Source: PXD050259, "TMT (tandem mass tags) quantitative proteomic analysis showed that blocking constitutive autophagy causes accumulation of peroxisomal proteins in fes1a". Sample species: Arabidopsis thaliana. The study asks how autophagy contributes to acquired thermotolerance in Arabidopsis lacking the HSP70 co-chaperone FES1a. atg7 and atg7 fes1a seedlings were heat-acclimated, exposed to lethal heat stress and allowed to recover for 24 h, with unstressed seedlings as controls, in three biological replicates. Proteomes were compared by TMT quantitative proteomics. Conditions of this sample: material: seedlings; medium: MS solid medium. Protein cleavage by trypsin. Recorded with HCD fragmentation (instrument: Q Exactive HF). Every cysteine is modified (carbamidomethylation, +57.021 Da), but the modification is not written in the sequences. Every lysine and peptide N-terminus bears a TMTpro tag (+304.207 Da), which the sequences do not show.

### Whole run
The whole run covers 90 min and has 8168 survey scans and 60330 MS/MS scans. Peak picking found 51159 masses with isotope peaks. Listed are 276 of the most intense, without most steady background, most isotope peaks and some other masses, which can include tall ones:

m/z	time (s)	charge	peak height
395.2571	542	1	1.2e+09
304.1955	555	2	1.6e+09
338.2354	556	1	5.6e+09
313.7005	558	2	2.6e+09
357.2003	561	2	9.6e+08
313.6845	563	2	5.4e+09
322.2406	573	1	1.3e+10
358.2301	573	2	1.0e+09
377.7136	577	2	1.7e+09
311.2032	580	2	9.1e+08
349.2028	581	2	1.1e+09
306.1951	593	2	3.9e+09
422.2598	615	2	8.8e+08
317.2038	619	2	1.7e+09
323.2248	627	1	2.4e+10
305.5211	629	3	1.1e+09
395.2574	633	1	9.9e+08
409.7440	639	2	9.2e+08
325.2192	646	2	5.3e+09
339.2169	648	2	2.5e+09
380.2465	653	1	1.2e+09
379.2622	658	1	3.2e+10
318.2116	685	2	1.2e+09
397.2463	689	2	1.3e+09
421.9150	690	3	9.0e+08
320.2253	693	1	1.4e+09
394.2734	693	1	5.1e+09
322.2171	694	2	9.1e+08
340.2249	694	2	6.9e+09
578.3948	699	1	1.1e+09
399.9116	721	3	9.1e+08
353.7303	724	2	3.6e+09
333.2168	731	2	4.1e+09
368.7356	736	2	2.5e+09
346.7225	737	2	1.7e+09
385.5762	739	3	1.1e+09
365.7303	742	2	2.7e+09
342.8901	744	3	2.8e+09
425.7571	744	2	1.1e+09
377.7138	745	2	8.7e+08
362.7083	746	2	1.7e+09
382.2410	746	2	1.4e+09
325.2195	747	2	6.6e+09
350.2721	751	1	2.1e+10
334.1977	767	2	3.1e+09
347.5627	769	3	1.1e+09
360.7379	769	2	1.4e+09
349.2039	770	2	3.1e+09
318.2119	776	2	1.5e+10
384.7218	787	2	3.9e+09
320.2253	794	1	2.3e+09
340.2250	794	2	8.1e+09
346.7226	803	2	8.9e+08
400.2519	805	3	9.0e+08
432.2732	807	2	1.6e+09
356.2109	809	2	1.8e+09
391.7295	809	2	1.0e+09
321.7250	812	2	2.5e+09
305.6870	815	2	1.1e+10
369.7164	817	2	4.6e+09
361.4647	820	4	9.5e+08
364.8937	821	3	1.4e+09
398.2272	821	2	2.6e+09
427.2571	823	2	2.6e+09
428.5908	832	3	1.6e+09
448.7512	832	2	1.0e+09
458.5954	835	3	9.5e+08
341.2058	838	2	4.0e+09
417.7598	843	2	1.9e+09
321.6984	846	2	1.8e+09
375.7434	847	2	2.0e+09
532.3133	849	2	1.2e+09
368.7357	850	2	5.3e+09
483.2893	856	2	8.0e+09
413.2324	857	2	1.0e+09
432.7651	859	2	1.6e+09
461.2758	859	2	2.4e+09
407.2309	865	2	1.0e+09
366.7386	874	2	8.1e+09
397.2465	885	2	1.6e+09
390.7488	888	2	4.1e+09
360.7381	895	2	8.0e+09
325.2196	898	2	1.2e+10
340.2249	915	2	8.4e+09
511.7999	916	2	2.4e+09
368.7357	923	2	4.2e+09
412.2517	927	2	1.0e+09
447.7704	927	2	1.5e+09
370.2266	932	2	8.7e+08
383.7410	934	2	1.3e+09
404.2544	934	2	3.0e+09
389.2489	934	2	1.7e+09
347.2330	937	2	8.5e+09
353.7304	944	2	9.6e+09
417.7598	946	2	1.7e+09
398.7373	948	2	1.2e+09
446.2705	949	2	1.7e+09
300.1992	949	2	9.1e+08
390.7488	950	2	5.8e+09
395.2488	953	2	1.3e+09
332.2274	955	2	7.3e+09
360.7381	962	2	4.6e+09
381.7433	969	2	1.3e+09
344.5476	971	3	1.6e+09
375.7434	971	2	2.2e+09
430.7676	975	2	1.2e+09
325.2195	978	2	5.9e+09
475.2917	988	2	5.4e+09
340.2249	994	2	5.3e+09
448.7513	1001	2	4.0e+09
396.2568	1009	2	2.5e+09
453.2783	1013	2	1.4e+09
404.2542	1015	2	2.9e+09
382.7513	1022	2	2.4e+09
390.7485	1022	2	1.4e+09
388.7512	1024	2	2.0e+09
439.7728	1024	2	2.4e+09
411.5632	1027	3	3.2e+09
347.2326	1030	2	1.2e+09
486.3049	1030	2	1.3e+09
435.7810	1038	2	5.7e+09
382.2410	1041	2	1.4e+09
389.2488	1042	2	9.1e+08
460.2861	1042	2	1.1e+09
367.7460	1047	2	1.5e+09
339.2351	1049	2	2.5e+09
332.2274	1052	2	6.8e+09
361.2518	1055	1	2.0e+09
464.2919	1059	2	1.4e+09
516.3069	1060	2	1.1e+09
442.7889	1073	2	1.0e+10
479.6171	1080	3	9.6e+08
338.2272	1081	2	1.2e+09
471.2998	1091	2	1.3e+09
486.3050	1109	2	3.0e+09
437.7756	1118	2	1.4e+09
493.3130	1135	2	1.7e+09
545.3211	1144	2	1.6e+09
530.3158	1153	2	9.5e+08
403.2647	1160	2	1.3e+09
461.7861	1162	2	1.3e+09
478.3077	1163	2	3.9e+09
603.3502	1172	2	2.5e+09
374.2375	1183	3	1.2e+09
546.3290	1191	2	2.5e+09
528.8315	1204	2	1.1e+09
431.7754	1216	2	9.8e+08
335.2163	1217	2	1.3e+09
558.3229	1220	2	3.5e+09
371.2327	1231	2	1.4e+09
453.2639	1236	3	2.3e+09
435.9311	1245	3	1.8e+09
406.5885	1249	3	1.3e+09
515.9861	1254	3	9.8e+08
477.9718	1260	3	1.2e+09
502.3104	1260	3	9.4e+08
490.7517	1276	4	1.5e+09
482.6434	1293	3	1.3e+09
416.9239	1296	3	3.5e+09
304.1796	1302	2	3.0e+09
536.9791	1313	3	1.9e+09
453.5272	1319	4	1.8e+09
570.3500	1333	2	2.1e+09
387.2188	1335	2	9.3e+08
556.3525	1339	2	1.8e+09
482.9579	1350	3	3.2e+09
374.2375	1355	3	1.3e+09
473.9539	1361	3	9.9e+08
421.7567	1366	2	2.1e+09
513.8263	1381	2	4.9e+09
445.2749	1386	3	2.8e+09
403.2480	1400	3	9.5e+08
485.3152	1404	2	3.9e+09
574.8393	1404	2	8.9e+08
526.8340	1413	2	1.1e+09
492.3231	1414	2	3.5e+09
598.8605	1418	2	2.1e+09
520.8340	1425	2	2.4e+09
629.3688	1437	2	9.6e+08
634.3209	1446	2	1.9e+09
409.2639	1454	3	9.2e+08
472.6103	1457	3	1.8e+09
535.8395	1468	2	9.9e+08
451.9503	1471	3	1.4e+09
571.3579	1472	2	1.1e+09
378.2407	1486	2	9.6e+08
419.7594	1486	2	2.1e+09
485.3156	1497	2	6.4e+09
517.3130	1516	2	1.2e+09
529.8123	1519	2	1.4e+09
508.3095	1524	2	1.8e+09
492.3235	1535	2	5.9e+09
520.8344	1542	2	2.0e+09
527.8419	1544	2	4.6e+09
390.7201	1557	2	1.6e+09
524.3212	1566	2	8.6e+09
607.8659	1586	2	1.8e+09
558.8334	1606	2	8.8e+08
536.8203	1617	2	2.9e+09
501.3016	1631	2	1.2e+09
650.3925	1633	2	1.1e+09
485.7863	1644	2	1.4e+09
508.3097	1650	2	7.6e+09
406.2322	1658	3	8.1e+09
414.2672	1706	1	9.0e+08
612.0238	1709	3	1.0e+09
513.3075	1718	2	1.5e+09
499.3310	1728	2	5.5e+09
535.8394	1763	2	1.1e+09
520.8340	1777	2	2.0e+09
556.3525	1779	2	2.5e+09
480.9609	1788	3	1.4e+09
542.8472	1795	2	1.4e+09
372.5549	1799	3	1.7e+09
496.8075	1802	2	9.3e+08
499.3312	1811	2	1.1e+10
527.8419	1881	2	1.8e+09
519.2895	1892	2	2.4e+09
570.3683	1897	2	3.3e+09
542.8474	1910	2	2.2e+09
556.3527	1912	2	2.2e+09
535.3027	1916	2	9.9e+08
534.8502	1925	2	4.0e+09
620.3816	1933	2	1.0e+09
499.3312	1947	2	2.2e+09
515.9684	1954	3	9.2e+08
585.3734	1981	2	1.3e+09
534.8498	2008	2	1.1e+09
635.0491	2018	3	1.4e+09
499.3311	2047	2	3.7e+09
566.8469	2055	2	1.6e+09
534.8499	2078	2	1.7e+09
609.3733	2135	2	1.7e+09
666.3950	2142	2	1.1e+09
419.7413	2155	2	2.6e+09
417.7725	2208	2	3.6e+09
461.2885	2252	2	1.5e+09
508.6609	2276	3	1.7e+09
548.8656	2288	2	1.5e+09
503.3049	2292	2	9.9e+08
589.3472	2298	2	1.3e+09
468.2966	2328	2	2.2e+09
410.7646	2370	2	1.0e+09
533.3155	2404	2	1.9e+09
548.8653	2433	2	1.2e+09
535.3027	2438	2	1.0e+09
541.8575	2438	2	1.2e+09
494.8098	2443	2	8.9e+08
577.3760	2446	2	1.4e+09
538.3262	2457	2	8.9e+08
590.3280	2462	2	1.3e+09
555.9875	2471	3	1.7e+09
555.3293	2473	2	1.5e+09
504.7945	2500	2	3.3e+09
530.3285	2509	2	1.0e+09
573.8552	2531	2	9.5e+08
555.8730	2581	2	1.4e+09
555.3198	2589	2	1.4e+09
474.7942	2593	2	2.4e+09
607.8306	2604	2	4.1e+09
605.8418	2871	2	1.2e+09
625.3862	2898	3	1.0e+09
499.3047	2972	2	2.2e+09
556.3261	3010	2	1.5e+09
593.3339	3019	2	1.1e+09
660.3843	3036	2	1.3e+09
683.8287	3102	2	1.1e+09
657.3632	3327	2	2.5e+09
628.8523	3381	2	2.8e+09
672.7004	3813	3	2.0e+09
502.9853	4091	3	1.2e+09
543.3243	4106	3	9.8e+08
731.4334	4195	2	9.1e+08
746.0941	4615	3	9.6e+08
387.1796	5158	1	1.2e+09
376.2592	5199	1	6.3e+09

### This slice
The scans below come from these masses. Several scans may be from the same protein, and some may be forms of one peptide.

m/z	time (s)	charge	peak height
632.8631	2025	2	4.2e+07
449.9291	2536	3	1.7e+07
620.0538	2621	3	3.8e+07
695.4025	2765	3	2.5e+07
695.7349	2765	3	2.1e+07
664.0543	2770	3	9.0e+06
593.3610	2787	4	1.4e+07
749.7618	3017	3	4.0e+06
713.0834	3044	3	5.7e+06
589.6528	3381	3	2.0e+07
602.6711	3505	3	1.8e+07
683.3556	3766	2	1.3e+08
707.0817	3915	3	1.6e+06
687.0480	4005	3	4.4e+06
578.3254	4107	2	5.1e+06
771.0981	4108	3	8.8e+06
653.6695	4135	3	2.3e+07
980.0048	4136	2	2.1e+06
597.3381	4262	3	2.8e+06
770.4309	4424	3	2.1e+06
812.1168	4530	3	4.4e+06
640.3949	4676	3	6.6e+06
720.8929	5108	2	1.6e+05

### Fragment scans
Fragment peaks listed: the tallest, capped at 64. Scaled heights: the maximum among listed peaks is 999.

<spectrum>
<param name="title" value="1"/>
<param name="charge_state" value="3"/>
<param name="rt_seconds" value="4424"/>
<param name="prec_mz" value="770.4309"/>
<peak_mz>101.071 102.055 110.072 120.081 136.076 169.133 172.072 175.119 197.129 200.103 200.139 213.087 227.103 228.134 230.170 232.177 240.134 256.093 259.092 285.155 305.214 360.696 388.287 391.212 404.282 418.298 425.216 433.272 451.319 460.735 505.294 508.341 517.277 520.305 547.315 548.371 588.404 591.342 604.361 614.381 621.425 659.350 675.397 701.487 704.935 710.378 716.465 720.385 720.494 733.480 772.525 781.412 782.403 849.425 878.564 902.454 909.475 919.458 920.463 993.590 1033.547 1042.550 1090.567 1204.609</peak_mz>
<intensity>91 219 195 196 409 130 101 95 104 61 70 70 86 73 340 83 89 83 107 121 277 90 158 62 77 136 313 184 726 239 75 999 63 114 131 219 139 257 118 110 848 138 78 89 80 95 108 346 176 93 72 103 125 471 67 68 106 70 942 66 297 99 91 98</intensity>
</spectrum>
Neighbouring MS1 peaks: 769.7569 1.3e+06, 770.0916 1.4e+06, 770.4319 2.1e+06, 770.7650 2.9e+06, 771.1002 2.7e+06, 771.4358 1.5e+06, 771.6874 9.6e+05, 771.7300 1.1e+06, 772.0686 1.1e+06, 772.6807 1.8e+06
Best candidate: QSAEEAIGNLNGTVIGK
Match probability: 90%
Lower-ranked matches: nothing close
Protein: Polyadenylate-binding protein RBP47A (RBP47A, F4I3B3)
Interpreted peaks: 101.071 is immonium Q; 102.055 is immonium E; 172.072 is int. GN; 200.139 is int. NL-CO; 228.134 is int. NL; 259.092 is int. EE; 285.155 is int. IGN; 305.214 is cleaved tag; 433.272 is b1; 451.319 is y1; 508.341 is y2; 520.305 is b2; 591.342 is b3; 621.425 is y3; 720.385 is b4; 720.494 is y4; 849.425 is b5; 878.564 is y6; 902.454 is b6-H2O; 920.463 is b6; 1033.547 is b7; 1090.567 is b8; 1204.609 is b9

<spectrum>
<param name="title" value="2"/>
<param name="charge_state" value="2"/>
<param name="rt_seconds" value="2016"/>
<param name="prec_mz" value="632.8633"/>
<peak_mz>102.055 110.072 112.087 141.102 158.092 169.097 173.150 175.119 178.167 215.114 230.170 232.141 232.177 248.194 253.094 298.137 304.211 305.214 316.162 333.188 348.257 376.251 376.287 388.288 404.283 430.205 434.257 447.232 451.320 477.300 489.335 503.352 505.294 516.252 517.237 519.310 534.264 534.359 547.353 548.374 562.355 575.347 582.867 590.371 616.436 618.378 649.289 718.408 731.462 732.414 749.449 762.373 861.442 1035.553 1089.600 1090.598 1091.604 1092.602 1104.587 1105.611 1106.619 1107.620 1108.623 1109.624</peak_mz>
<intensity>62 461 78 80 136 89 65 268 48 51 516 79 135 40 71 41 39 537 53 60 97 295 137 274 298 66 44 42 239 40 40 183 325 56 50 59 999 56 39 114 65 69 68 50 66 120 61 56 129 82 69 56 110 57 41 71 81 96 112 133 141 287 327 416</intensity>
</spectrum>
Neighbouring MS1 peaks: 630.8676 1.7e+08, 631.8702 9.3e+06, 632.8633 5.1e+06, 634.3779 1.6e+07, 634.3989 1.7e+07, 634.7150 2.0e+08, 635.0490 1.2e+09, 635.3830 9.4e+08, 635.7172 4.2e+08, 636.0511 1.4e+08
Best candidate: VVIDSNTGR
Match probability: 99%
Lower-ranked matches: nothing close
Protein: Polyadenylate-binding protein RBP47A (RBP47A, F4I3B3) (or a close relative)
Interpreted peaks: 112.087 is immonium R-NH3; 158.092 is y1-NH3; 175.119 is y1; 215.114 is y2-NH3; 232.141 is y2; 305.214 is cleaved tag; 316.162 is y3-NH3; 333.188 is y3; 376.287 is a1; 404.283 is b1; 430.205 is y4-NH3; 447.232 is y4; 503.352 is b2; 516.252 is y5-H2O; 517.237 is y5-NH3; 534.264 is y5; 616.436 is b3; 649.289 is y6; 731.462 is b4; 762.373 is y7; 861.442 is y8; 1090.598 is b8; 1091.604 is b8 13C; 1092.602 is b8 13C2

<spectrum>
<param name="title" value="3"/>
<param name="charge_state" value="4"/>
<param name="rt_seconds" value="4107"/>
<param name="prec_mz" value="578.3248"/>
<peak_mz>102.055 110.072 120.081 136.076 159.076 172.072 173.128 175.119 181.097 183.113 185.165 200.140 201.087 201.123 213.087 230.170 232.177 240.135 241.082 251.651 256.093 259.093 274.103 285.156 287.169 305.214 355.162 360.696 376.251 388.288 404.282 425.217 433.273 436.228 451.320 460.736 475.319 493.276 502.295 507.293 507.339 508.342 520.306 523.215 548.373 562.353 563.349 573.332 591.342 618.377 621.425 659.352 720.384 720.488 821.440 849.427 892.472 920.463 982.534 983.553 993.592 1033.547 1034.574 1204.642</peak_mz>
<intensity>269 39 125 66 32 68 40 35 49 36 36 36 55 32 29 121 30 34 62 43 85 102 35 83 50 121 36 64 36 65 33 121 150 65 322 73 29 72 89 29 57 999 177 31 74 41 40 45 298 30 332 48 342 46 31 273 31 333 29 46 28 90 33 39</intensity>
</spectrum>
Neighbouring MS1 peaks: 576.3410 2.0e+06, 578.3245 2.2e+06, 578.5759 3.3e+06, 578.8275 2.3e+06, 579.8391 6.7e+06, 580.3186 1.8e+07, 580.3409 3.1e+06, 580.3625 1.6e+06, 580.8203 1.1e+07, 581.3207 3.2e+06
Relative to scan 1, the neutral mass is about 1.00 Da heavier. Recurring here: scan 1's b4, b5, b6, b7, y1, y2, y3 and y4.
Best candidate: QSAEEAIGNLN[+0.9840]GTVIGK
Match probability: 90%
Lower-ranked matches: nothing close
Protein: Polyadenylate-binding protein RBP47A (RBP47A, F4I3B3)
Interpreted peaks: 102.055 is immonium E; 159.076 is int. SA; 172.072 is int. GN; 173.128 is int. TV-CO; 183.113 is int. TV-H2O; 201.087 is int. AE; 201.123 is int. TV; 241.082 is int. EE-H2O; 256.093 is int. N[+0.9840]GT-H2O; 259.093 is int. EE; 274.103 is int. N[+0.9840]GT; 285.156 is int. IGN; 305.214 is cleaved tag; 433.273 is b1; 451.320 is y1; 502.295 is b2-H2O; 508.342 is y2; 520.306 is b2; 563.349 is a3; 573.332 is b3-H2O; 591.342 is b3; 621.425 is y3; 720.384 is b4; 720.488 is y4; 849.427 is b5; 892.472 is a6; 920.463 is b6; 993.592 is y7; 1033.547 is b7

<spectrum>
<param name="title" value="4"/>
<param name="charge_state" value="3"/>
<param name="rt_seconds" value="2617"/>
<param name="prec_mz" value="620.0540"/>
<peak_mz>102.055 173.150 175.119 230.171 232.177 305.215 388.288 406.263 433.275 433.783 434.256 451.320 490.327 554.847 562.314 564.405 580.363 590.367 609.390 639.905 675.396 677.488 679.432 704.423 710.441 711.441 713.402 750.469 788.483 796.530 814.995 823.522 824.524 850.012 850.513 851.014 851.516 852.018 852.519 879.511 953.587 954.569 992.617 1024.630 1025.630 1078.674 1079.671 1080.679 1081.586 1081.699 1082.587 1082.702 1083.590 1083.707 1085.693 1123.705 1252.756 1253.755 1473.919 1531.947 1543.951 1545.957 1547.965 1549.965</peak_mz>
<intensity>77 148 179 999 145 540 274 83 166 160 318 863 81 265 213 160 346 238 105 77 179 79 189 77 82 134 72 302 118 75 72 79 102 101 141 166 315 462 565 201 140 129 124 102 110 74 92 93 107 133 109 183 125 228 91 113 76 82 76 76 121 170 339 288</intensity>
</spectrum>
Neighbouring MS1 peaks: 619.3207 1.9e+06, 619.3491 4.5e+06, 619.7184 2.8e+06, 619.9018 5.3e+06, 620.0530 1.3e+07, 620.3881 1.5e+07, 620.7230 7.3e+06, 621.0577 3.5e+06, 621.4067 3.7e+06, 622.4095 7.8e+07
Best candidate: EKIEAVEK
Match probability: 99%
Lower-ranked matches: nothing close
Protein: GPI-anchored adhesin-like protein (MRO11.7, Q9FF91)
Interpreted peaks: 102.055 is immonium E; 305.215 is cleaved tag; 406.263 is a1; 433.783 is b2(2+); 434.256 is b1; 451.320 is y1; 490.327 is b3(2+); 554.847 is b4(2+); 580.363 is y2; 590.367 is b5(2+); 639.905 is b6(2+); 679.432 is y3; 704.423 is b7(2+); 750.469 is y4; 879.511 is y5

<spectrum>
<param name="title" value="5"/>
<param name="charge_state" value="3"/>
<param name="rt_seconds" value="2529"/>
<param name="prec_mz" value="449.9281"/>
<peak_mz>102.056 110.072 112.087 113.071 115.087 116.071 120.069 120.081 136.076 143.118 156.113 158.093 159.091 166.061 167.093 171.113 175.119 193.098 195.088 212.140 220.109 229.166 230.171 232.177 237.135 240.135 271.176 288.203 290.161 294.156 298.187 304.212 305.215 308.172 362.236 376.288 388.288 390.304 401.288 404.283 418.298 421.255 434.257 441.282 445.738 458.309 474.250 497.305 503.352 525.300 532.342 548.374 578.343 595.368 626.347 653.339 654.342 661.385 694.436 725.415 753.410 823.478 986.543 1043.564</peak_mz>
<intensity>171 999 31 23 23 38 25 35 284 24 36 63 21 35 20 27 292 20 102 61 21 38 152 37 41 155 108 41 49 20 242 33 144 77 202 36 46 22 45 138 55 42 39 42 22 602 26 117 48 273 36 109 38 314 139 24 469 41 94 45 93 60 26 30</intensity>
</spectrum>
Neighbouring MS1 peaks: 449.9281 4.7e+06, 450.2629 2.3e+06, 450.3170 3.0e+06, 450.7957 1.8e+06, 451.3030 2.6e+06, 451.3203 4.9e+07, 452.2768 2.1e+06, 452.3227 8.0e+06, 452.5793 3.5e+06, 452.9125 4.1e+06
Best candidate: GYEVHGLIR
Match probability: 99%
Lower-ranked matches: nothing close
Protein: GDP-mannose 4,6 dehydratase 2 (MUR1, P93031) (or a close relative)
Interpreted peaks: 102.056 is immonium E; 110.072 is immonium H; 112.087 is immonium R-NH3; 136.076 is immonium Y; 143.118 is int. GL-CO; 158.093 is y1-NH3; 167.093 is int. HG-CO; 171.113 is int. GL; 175.119 is y1; 195.088 is int. HG; 237.135 is int. VH; 271.176 is y2-NH3; 288.203 is y2; 294.156 is int. VHG; 298.187 is y5(2+); 305.215 is cleaved tag; 308.172 is int. HGL; 362.236 is b1; 401.288 is y3; 421.255 is int. HGLI; 441.282 is y4-NH3; 445.738 is b5(2+); 458.309 is y4; 474.250 is b6(2+); 497.305 is a2; 525.300 is b2; 578.343 is y5-NH3; 595.368 is y5; 626.347 is a3; 654.342 is b3; 694.436 is y6; 725.415 is a4; 753.410 is b4; 823.478 is y7; 986.543 is y8

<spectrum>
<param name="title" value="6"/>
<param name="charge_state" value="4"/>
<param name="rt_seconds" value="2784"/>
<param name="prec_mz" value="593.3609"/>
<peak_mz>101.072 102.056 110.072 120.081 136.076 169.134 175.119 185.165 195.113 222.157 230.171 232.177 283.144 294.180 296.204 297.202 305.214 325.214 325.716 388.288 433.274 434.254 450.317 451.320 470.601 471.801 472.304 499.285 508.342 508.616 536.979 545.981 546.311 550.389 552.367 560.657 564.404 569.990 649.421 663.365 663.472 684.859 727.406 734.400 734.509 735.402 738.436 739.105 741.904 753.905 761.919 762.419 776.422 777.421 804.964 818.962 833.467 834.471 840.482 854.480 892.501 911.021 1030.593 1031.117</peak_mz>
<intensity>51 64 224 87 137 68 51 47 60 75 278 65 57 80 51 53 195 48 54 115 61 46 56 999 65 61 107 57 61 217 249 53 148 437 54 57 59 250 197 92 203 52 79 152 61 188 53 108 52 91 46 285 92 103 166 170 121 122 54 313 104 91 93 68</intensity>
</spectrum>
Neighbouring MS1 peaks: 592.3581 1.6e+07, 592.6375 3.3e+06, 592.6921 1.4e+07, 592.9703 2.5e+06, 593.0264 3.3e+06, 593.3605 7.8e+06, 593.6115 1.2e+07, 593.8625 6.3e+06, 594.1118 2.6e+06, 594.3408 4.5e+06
Best candidate: EKREEENLALVK
Match probability: 99%
Lower-ranked matches: nothing close
Protein: GPI-anchored adhesin-like protein (MRO11.7, Q9FF91)
Interpreted peaks: 102.056 is immonium E; 305.214 is cleaved tag; 434.254 is b1; 451.320 is y1; 470.601 is b6(3+); 508.616 is b7(3+); 546.311 is b8(3+); 550.389 is y2; 569.990 is b9(3+); 663.472 is y3; 734.509 is y4; 753.905 is b7-NH3(2+); 762.419 is b7(2+); 818.962 is b8(2+); 854.480 is b9(2+); 911.021 is b10(2+)
Probable co-eluting peptide: QTEAVPPVPTK, charge 3, m/z 592.36; its peaks: 552.367 is y2; 649.421 is y3; 663.365 is b3; 734.400 is b4; 833.467 is b5

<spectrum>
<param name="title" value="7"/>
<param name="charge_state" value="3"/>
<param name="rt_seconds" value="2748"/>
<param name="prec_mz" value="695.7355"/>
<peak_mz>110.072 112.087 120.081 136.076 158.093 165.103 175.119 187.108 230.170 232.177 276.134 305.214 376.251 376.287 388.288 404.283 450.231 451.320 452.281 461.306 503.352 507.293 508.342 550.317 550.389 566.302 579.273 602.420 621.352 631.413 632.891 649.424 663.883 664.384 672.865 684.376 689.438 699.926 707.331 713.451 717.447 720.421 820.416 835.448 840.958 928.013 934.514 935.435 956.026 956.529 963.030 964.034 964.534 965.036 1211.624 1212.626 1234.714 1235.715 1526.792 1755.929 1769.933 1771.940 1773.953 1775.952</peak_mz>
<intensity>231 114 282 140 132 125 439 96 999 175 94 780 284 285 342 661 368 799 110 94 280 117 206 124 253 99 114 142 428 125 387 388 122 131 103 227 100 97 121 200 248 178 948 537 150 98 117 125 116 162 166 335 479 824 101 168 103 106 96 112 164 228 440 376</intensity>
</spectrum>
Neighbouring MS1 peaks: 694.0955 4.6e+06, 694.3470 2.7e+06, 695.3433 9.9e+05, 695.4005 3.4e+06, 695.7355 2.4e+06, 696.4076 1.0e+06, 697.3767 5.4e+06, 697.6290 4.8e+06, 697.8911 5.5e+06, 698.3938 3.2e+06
Best candidate: VVVDKDLQETSSR picked at isotope +1
Match probability: 99%
Lower-ranked matches: nothing close
Protein: GPI-anchored adhesin-like protein (MRO11.7, Q9FF91)
Interpreted peaks: 112.087 is immonium R-NH3; 158.093 is y1-NH3; 175.119 is y1; 305.214 is cleaved tag; 376.287 is a1; 404.283 is b1; 450.231 is y4; 503.352 is b2; 579.273 is y5; 602.420 is b3; 632.891 is b6(2+); 684.376 is y9(2+); 689.438 is b7(2+); 707.331 is y6; 717.447 is b4; 820.416 is y7; 840.958 is y12(2+); 935.435 is y8

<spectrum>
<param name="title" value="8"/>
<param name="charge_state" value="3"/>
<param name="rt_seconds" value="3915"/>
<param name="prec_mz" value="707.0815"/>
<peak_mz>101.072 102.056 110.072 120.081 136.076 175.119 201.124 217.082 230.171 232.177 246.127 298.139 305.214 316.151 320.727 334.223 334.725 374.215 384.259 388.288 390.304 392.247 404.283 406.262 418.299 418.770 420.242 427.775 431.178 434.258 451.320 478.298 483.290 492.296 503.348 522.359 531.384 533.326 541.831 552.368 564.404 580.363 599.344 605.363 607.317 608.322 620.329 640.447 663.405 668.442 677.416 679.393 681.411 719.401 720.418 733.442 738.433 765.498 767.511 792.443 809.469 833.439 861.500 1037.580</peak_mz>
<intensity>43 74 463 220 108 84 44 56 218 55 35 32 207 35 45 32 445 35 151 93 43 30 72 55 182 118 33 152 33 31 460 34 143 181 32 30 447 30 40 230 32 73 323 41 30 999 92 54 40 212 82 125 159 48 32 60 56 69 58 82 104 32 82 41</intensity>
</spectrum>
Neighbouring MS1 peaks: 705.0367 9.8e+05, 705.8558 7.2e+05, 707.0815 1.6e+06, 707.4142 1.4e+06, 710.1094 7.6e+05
Best candidate: LLHVSEVDIQETK
Match probability: 99%
Lower-ranked matches: nothing close
Protein: Mitochondrial import inner membrane translocase subunit TIM44-2 (TIM44-2, Q5XF06)
Interpreted peaks: 101.072 is immonium Q; 102.056 is immonium E; 110.072 is immonium H; 217.082 is int. SE; 298.139 is int. VSE-H2O; 305.214 is cleaved tag; 316.151 is int. VSE; 334.725 is b3(2+); 384.259 is b4(2+); 390.304 is a1; 418.299 is b1; 418.770 is b5-H2O(2+); 427.775 is b5(2+); 431.178 is int. SEVD; 451.320 is y1; 483.290 is b6-H2O(2+); 492.296 is b6(2+); 531.384 is b2; 541.831 is b7(2+); 552.368 is y2; 599.344 is b8(2+); 640.447 is a3; 663.405 is y3-H2O; 668.442 is b3; 681.411 is y3; 767.511 is b4; 792.443 is y4-NH3; 809.469 is y4; 1037.580 is y6

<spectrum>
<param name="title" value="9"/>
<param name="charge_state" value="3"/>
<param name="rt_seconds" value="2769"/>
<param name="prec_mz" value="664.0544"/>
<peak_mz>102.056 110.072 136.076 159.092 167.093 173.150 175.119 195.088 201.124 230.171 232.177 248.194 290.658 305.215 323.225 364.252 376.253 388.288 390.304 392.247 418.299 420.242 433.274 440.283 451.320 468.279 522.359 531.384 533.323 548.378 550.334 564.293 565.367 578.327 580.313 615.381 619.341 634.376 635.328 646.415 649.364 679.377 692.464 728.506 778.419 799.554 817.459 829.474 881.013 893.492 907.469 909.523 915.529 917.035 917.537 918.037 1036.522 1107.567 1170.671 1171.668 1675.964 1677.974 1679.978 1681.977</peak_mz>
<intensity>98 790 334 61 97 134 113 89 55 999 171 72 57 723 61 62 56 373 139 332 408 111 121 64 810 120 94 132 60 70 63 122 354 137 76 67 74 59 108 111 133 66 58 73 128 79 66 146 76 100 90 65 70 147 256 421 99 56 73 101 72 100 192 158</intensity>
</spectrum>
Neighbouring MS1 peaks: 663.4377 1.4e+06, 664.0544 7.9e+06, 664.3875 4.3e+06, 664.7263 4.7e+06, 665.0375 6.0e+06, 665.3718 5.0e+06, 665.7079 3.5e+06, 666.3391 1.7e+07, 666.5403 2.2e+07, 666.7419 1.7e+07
Best candidate: SWAEEEAKK
Match probability: 98%
Lower-ranked matches: nothing close
Protein: GPI-anchored adhesin-like protein (MRO11.7, Q9FF91)
Interpreted peaks: 102.056 is immonium E; 159.092 is immonium W; 305.215 is cleaved tag; 364.252 is a1; 392.247 is b1; 451.320 is y1; 550.334 is a2; 578.327 is b2; 649.364 is b3

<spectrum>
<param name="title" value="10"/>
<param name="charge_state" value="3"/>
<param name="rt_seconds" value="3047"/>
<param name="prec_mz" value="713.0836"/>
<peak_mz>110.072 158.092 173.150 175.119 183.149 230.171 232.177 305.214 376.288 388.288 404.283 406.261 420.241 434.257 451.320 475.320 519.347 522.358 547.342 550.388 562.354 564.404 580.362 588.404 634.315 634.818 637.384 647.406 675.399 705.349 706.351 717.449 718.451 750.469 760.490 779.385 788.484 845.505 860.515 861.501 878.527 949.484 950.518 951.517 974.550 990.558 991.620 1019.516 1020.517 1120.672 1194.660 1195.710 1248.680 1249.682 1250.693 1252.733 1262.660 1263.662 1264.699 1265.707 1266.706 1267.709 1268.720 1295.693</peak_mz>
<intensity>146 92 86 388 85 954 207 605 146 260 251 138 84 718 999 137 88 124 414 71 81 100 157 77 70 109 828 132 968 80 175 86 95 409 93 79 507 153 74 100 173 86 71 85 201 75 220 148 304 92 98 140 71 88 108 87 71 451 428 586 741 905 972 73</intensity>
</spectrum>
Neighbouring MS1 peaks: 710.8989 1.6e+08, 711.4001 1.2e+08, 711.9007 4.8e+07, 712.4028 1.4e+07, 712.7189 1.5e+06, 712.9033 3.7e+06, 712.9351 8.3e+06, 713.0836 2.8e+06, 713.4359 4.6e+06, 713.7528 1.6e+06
Best candidate: DKFSAATEEVK
Match probability: 90%
Lower-ranked matches: nothing close
Protein: Mitochondrial import inner membrane translocase subunit TIM44-2 (TIM44-2, Q5XF06)
Interpreted peaks: 305.214 is cleaved tag; 420.241 is b1; 451.320 is y1; 550.388 is y2; 1267.709 is y9-H2O; 1268.720 is y9-H2O 13C

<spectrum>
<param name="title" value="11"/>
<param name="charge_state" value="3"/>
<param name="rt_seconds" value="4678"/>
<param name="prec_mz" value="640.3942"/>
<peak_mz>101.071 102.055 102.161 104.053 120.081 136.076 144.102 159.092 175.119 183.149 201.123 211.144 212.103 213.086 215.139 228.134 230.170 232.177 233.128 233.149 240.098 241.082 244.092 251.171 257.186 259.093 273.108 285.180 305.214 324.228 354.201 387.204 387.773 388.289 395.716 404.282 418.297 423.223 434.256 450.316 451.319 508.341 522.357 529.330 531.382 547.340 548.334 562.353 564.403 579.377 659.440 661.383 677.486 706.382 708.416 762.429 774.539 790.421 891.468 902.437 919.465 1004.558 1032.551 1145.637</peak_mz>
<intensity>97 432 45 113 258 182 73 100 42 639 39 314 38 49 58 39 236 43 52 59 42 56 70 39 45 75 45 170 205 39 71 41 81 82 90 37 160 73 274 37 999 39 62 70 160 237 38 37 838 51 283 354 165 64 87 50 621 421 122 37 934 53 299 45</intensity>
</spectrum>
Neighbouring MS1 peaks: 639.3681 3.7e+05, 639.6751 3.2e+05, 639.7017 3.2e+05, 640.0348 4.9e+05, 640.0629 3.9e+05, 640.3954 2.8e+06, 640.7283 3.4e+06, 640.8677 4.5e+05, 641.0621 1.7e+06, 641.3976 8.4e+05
Best candidate: ELNEELLPILK
Match probability: 99%
Lower-ranked matches: nothing close
Protein: Purple acid phosphatase 17 (PAP17, Q9SCX8)
Interpreted peaks: 102.055 is immonium E; 183.149 is int. LP-CO; 211.144 is int. LP; 228.134 is int. LN; 241.082 is int. EE-H2O; 244.092 is int. NE; 259.093 is int. EE; 305.214 is cleaved tag; 324.228 is int. LLP; 387.773 is y4(2+); 434.256 is b1; 451.319 is y1; 529.330 is b2-H2O; 547.340 is b2; 564.403 is y2; 661.383 is b3; 677.486 is y3; 762.429 is a4; 774.539 is y4; 790.421 is b4; 891.468 is a5; 902.437 is b5-NH3; 919.465 is b5; 1004.558 is a6; 1032.551 is b6; 1145.637 is b7

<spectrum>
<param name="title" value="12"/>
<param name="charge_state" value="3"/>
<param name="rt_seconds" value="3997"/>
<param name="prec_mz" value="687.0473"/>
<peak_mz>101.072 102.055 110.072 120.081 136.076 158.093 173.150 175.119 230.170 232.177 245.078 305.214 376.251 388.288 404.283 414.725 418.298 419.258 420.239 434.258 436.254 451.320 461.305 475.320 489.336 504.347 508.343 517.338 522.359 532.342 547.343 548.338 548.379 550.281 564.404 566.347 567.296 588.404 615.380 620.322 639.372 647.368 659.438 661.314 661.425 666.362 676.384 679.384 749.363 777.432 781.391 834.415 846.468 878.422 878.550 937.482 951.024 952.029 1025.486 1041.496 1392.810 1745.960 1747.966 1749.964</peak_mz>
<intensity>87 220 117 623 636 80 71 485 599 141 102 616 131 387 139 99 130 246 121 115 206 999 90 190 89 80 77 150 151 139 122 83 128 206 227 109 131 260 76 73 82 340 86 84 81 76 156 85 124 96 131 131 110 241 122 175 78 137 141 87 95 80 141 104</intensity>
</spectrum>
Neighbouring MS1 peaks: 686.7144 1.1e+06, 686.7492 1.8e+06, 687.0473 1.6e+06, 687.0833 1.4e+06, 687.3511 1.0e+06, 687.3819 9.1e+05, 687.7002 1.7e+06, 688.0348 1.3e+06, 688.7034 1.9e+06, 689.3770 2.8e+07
Best candidate: MMVDEDLELAKR picked at isotope +1
Match probability: 80%
Lower-ranked matches: another sequence or form (20%)
Protein: GDP-mannose 4,6 dehydratase 2 (MUR1, P93031) (or a close relative), if the peptide is right
Interpreted peaks: 102.055 is immonium E; 158.093 is y1-NH3; 175.119 is y1; 305.214 is cleaved tag; 436.254 is b1; 517.338 is y6(2+); 567.296 is b2; 639.372 is y8(2+); 661.425 is y3-NH3; 666.362 is b3; 781.391 is b4

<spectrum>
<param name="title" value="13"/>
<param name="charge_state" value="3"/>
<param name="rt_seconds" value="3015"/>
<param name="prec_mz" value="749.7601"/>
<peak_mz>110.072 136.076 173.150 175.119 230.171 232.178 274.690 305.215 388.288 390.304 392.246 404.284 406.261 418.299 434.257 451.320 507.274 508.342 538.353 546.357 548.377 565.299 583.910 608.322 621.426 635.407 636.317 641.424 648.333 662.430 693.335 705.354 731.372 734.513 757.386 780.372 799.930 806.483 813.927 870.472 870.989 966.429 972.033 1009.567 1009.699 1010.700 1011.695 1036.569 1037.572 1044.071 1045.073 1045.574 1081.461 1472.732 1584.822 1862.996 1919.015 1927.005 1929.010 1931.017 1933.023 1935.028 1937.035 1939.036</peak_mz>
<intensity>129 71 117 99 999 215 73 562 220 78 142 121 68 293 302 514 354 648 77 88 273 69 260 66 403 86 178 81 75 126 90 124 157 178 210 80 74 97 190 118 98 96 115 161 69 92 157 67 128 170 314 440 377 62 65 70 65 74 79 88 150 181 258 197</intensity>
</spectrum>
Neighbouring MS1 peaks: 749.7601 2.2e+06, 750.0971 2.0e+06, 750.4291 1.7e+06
Best candidate: SDEGSGEDKLLGK
Match probability: 99%
Lower-ranked matches: nothing close
Protein: GPI-anchored adhesin-like protein (MRO11.7, Q9FF91)
Interpreted peaks: 305.215 is cleaved tag; 392.246 is b1; 451.320 is y1; 507.274 is b2; 508.342 is y2; 583.910 is y5(2+); 608.322 is a3; 621.426 is y3; 636.317 is b3; 641.424 is y6(2+); 693.335 is b4; 734.513 is y4; 757.386 is b9(2+); 780.372 is b5; 806.483 is y10(2+); 813.927 is b10(2+); 870.472 is b11(2+); 966.429 is b7; 1081.461 is b8

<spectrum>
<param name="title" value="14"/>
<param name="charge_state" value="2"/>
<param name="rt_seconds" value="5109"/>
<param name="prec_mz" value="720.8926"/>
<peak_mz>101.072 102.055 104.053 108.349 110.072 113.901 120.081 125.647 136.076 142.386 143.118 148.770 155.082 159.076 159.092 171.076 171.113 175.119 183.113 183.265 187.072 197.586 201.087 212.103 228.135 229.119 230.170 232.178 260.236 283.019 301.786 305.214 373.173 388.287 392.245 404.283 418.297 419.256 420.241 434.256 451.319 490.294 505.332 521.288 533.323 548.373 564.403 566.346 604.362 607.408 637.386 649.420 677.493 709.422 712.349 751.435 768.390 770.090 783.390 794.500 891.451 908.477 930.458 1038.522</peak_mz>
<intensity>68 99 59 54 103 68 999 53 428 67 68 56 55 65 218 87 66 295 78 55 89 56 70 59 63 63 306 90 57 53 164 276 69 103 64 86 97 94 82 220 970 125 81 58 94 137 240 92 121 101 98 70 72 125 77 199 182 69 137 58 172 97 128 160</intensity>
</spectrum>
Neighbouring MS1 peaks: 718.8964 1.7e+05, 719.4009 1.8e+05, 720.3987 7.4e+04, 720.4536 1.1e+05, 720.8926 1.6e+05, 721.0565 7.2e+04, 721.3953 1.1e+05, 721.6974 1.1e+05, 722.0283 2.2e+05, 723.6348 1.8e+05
Best candidate: unassigned

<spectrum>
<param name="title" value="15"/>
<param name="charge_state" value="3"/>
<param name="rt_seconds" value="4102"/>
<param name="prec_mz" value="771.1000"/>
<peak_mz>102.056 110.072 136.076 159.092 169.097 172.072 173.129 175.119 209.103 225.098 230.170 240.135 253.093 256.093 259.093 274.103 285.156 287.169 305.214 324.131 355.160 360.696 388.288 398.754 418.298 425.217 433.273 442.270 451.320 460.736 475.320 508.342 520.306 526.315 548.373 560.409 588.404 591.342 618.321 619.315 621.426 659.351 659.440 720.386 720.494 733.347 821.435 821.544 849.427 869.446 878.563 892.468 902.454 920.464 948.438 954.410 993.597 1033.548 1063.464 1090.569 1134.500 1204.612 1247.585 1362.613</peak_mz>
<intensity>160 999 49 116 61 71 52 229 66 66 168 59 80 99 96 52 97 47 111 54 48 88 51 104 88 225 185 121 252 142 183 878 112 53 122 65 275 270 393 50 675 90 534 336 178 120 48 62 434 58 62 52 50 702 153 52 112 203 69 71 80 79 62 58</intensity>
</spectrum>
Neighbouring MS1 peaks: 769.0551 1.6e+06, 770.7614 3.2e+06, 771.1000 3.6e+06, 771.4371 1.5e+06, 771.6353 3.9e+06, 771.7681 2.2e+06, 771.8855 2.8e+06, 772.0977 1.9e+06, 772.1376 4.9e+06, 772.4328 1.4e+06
Best candidate: QSAEEAIGNLN[+0.9840]GTVIGK picked at isotope +1
Match probability: 90%
Lower-ranked matches: nothing close
Protein: Polyadenylate-binding protein RBP47A (RBP47A, F4I3B3)
Interpreted peaks: 102.056 is immonium E; 172.072 is int. GN; 256.093 is int. N[+0.9840]GT-H2O; 259.093 is int. EE; 274.103 is int. N[+0.9840]GT; 285.156 is int. IGN; 305.214 is cleaved tag; 433.273 is b1; 451.320 is y1; 508.342 is y2; 520.306 is b2; 591.342 is b3; 621.426 is y3; 720.386 is b4; 720.494 is y4; 821.435 is a5; 821.544 is y5; 849.427 is b5; 878.563 is y6; 892.468 is a6; 902.454 is b6-H2O; 920.464 is b6; 993.597 is y7; 1033.548 is b7; 1090.569 is b8; 1204.612 is b9

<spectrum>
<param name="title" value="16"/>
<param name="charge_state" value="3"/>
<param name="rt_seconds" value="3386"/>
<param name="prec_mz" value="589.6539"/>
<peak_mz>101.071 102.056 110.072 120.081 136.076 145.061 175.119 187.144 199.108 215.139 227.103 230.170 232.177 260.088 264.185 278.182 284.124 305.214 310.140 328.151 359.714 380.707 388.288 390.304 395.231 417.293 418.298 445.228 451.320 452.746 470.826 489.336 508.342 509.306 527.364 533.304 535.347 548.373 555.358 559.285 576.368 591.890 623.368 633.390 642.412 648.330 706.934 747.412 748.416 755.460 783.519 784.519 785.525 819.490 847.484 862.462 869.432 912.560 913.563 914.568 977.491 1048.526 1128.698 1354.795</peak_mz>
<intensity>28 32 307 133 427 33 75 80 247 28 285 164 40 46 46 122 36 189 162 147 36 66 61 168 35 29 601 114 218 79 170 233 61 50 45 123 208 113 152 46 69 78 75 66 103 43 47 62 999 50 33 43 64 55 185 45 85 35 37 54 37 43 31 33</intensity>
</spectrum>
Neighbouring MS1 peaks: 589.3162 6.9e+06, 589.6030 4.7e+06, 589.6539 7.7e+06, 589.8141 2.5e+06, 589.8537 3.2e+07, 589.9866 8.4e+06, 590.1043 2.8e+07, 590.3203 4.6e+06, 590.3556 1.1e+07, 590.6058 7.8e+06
Best candidate: LHYADLTDASSLR picked at isotope +1
Match probability: 99%
Lower-ranked matches: nothing close
Protein: GDP-mannose 4,6 dehydratase 2 (MUR1, P93031)
Interpreted peaks: 110.072 is immonium H; 136.076 is immonium Y; 175.119 is y1; 278.182 is b2(2+); 305.214 is cleaved tag; 359.714 is b3(2+); 390.304 is a1; 395.231 is b4(2+); 418.298 is b1; 452.746 is b5(2+); 527.364 is a2; 533.304 is y5; 555.358 is b2; 648.330 is y6; 862.462 is y8; 977.491 is y9; 1048.526 is y10

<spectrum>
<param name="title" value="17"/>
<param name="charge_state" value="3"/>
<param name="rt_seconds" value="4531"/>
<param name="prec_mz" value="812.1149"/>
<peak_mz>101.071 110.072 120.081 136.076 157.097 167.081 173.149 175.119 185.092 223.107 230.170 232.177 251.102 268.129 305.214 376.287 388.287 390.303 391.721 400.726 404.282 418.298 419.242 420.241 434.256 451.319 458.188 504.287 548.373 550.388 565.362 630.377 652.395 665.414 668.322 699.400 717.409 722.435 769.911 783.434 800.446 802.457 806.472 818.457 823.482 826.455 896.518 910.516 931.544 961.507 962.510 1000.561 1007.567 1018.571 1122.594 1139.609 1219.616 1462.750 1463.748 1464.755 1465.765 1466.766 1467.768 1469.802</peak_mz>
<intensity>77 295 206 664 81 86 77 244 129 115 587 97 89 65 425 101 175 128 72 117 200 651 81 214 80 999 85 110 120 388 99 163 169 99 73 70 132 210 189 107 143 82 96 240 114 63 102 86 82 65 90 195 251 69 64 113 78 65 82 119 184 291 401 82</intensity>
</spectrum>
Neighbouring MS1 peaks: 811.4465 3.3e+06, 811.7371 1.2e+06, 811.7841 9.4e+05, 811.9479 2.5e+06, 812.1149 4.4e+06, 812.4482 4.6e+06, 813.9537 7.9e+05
Best candidate: DAEEKLEDLMSNK
Match probability: 99%
Lower-ranked matches: nothing close
Protein: GPI-anchored adhesin-like protein (MRO11.7, Q9FF91)
Interpreted peaks: 305.214 is cleaved tag; 420.241 is b1; 451.319 is y1; 565.362 is y2; 652.395 is y3; 769.911 is b8(2+); 783.434 is y4; 826.455 is b9(2+); 896.518 is y5

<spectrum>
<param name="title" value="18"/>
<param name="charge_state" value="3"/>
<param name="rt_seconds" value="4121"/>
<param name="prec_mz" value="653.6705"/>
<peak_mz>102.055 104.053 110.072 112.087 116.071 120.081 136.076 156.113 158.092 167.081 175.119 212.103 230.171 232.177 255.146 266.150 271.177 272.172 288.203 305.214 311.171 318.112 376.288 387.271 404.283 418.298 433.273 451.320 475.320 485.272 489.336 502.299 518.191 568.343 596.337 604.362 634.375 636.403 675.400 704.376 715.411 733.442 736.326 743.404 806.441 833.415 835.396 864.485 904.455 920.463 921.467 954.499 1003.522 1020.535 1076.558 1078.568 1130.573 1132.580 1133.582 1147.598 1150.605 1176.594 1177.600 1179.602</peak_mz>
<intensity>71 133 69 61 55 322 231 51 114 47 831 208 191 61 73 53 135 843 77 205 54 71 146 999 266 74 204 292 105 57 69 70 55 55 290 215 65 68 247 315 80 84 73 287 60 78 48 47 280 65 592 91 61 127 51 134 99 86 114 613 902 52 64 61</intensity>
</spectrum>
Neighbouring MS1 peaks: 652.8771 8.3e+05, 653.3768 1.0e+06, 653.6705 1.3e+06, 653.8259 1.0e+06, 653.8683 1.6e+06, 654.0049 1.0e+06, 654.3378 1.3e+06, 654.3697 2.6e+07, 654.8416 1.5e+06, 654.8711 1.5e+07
Best candidate: QYFPNVAVGYEDPR
Match probability: 99%
Lower-ranked matches: nothing close
Protein: Spermidine synthase 2 (SPDSYN2, O48661)
Interpreted peaks: 102.055 is immonium E; 112.087 is immonium R-NH3; 120.081 is immonium F; 136.076 is immonium Y; 158.092 is y1-NH3; 175.119 is y1; 255.146 is y2-NH3; 272.172 is y2; 305.214 is cleaved tag; 311.171 is int. PNV; 433.273 is b1; 568.343 is a2; 596.337 is b2; 715.411 is a3; 736.326 is y6; 743.404 is b3; 835.396 is y7; 954.499 is b5

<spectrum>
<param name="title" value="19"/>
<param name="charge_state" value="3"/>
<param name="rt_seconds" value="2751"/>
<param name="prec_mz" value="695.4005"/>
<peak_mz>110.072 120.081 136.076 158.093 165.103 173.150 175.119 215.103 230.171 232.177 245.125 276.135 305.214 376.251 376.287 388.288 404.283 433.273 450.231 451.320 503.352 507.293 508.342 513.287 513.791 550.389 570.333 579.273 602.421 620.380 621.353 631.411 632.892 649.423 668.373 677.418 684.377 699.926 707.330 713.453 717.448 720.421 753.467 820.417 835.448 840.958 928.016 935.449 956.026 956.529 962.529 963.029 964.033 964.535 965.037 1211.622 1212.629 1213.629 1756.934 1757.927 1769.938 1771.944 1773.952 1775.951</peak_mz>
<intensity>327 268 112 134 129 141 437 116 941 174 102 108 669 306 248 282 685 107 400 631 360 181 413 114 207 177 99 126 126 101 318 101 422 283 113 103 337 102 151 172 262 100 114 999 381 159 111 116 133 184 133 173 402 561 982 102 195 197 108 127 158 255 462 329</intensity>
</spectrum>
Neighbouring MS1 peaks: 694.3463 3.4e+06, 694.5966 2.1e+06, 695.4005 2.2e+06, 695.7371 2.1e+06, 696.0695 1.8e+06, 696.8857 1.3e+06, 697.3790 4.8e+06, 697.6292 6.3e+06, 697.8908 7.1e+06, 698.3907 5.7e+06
Best candidate: VVVDKDLQETSSR
Match probability: 99%
Lower-ranked matches: nothing close
Protein: GPI-anchored adhesin-like protein (MRO11.7, Q9FF91)
Interpreted peaks: 158.093 is y1-NH3; 175.119 is y1; 245.125 is y2-NH3; 305.214 is cleaved tag; 376.287 is a1; 404.283 is b1; 450.231 is y4; 503.352 is b2; 579.273 is y5; 602.421 is b3; 632.892 is b6(2+); 684.377 is y9(2+); 707.330 is y6; 717.448 is b4; 753.467 is b8(2+); 820.417 is y7; 840.958 is y12(2+); 935.449 is y8

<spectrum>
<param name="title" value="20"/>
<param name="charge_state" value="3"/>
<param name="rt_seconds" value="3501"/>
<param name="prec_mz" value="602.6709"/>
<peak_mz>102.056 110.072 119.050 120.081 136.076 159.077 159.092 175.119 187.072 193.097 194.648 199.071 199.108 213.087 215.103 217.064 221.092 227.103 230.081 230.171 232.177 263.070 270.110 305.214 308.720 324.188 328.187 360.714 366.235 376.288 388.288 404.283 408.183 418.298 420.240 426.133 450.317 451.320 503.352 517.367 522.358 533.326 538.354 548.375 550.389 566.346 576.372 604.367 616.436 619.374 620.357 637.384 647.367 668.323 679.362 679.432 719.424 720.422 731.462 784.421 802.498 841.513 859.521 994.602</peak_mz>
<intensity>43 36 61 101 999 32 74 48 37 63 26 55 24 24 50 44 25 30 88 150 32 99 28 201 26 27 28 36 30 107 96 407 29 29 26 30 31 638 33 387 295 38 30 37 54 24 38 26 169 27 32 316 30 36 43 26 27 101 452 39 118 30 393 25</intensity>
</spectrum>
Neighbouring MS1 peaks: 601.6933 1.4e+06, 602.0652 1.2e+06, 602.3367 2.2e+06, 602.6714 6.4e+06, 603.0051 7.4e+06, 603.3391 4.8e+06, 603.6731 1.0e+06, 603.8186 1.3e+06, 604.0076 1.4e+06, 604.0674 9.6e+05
Best candidate: VLVDAGYM[+15.9949]DAK
Match probability: 99%
Lower-ranked matches: nothing close
Protein: GDP-mannose 4,6 dehydratase 2 (MUR1, P93031)
Interpreted peaks: 136.076 is immonium Y; 159.077 is int. DA-CO; 187.072 is int. DA; 193.097 is int. GY-CO; 215.103 is int. VD; 221.092 is int. GY; 263.070 is int. M[+15.9949]D; 305.214 is cleaved tag; 328.187 is int. LVD; 376.288 is a1; 404.283 is b1; 426.133 is int. YM[+15.9949]D; 451.320 is y1; 517.367 is b2; 522.358 is y2; 616.436 is b3; 619.374 is y3-H2O; 620.357 is y3-NH3; 637.384 is y3; 720.422 is y4-CH4SO; 731.462 is b4; 784.421 is y4; 802.498 is b5; 841.513 is b6-H2O; 859.521 is b6

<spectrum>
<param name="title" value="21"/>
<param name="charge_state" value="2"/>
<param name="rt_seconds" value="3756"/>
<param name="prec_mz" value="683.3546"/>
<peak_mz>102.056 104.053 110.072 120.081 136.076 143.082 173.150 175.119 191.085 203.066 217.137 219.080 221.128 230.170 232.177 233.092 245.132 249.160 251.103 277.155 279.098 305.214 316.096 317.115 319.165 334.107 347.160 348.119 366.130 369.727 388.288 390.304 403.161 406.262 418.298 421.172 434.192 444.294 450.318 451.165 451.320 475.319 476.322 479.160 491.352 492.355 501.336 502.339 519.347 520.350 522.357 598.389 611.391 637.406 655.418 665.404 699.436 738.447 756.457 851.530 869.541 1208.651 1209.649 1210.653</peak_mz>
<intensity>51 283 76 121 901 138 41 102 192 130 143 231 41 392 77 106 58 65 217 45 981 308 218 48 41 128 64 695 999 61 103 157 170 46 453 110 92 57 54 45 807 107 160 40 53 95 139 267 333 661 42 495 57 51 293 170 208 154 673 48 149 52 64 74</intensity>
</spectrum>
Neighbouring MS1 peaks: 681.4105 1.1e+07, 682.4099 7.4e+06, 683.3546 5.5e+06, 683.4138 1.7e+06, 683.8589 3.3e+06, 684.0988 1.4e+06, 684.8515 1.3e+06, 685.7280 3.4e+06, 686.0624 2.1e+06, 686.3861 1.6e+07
Best candidate: no reliable match

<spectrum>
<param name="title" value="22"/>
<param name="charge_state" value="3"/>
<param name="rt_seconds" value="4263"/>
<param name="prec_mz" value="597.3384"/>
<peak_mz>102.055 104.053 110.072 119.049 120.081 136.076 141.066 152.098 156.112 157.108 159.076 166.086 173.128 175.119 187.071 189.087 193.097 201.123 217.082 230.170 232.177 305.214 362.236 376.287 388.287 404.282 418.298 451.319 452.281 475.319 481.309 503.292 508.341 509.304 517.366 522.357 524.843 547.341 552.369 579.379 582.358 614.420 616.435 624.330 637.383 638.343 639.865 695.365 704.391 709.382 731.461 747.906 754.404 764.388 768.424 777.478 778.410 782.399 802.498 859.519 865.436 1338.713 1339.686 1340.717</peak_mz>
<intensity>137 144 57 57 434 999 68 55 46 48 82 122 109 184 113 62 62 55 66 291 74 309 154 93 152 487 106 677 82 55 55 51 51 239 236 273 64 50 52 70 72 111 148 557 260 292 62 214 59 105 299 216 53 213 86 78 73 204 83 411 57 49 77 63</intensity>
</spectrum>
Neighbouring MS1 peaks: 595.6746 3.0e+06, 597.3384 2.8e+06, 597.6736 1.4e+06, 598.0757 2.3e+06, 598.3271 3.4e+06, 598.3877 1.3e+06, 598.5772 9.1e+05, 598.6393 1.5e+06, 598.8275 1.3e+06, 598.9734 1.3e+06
Compared with scan 20, this peptide measures about 16.00 Da lighter. Shared peaks include scan 20's b2, b3, b4, b5, b6, y1, y2 and y3. Shifted by that mass: that scan's y4 to 768.424.
Best candidate: VLVDAGYMDAK
Match probability: 99%
Lower-ranked matches: nothing close
Protein: GDP-mannose 4,6 dehydratase 2 (MUR1, P93031)
Interpreted peaks: 104.053 is immonium M; 136.076 is immonium Y; 159.076 is int. DA-CO; 187.071 is int. DA; 305.214 is cleaved tag; 376.287 is a1; 404.282 is b1; 451.319 is y1; 517.366 is b2; 522.357 is y2; 616.435 is b3; 637.383 is y3; 731.461 is b4; 768.424 is y4; 802.498 is b5; 859.519 is b6; 1339.686 is b10
Probable co-eluting peptide: GFDASLSEDDIKNTLR, charge 4, m/z 598.08; its peaks: 175.119 is y1; 503.292 is y4; 509.304 is b2; 624.330 is b3; 695.365 is b4; 782.399 is b5

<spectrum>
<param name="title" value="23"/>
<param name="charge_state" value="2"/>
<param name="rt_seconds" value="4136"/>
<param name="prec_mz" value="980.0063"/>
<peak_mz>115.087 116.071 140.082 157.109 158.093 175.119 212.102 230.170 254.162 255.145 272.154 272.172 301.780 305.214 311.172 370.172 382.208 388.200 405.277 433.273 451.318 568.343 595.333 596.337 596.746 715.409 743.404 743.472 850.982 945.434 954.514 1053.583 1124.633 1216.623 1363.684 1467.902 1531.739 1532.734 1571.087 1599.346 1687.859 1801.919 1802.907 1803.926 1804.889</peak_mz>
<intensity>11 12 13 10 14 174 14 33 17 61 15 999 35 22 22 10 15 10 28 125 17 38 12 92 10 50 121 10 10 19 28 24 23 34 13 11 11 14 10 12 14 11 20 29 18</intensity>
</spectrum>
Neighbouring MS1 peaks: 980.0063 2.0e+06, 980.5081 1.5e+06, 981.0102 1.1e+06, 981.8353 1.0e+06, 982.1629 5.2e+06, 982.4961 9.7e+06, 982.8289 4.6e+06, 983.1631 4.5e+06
Same neutral mass as scan 18, at another charge and at about the same time. The peaks in common include that scan's b1, b2, b3, b5, y1 and y2.
Best candidate: QYFPNVAVGYEDPR
Match probability: 90%
Lower-ranked matches: nothing close
Protein: Spermidine synthase 2 (SPDSYN2, O48661)
Interpreted peaks: 157.109 is y1-H2O; 158.093 is y1-NH3; 175.119 is y1; 212.102 is int. PN; 254.162 is y2-H2O; 255.145 is y2-NH3; 272.172 is y2; 305.214 is cleaved tag; 311.172 is int. PNV; 370.172 is y3-NH3; 382.208 is int. PNVA; 405.277 is a1; 433.273 is b1; 568.343 is a2; 596.337 is b2; 715.409 is a3; 743.404 is b3; 954.514 is b5; 1053.583 is b6; 1363.684 is y12

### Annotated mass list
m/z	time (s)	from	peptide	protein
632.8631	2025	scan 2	VVIDSNTGR	RBP47A (or a close relative)
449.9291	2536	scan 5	GYEVHGLIR	MUR1 (or a close relative)
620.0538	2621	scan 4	EKIEAVEK	MRO11.7
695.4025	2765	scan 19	VVVDKDLQETSSR	MRO11.7
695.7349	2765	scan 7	VVVDKDLQETSSR picked at isotope +1	MRO11.7
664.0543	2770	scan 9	SWAEEEAKK	MRO11.7
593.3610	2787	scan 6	EKREEENLALVK	MRO11.7
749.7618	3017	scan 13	SDEGSGEDKLLGK	MRO11.7
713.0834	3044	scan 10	DKFSAATEEVK	TIM44-2
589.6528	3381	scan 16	LHYADLTDASSLR picked at isotope +1	MUR1
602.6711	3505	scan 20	VLVDAGYM[+15.9949]DAK	MUR1
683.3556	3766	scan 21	no label	-
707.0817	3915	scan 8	LLHVSEVDIQETK	TIM44-2
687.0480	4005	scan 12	MMVDEDLELAKR picked at isotope +1 (uncertain)	MUR1 (or a close relative), if the peptide is right
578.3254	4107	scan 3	QSAEEAIGNLN[+0.9840]GTVIGK	RBP47A
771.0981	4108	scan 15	QSAEEAIGNLN[+0.9840]GTVIGK picked at isotope +1	RBP47A
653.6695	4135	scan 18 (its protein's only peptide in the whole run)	QYFPNVAVGYEDPR	SPDSYN2 (rests on one peptide)
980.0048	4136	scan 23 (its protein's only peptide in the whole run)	QYFPNVAVGYEDPR	SPDSYN2 (rests on one peptide)
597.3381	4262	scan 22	VLVDAGYMDAK	MUR1
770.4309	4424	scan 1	QSAEEAIGNLNGTVIGK	RBP47A
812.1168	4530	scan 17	DAEEKLEDLMSNK	MRO11.7
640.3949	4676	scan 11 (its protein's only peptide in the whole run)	ELNEELLPILK	PAP17 (rests on one peptide)
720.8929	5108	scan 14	no label	-

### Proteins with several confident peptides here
- Scans 1, 2, 3 and 15: 2 peptides of Polyadenylate-binding protein RBP47A (RBP47A, F4I3B3). These scans cover residues 245-253 and 373-389 of its 445 residues. 1 of the peptides could also come from a close relative.
- Scans 4, 6, 7, 9, 13, 17 and 19: 6 peptides of GPI-anchored adhesin-like protein (MRO11.7, Q9FF91). These scans cover residues 173-185, 680-687, 701-712, 730-742, 785-793 and 815-827 of its 946 residues.
- Scans 5, 16, 20 and 22: 3 peptides of GDP-mannose 4,6 dehydratase 2 (MUR1, P93031). These scans cover residues 52-60, 87-99 and 360-370 of its 373 residues. 1 of the peptides could also come from a close relative. Scan 12 may belong here too.
- Scans 8 and 10: 2 peptides of Mitochondrial import inner membrane translocase subunit TIM44-2 (TIM44-2, Q5XF06). These scans cover residues 121-131 and 382-394 of its 469 residues.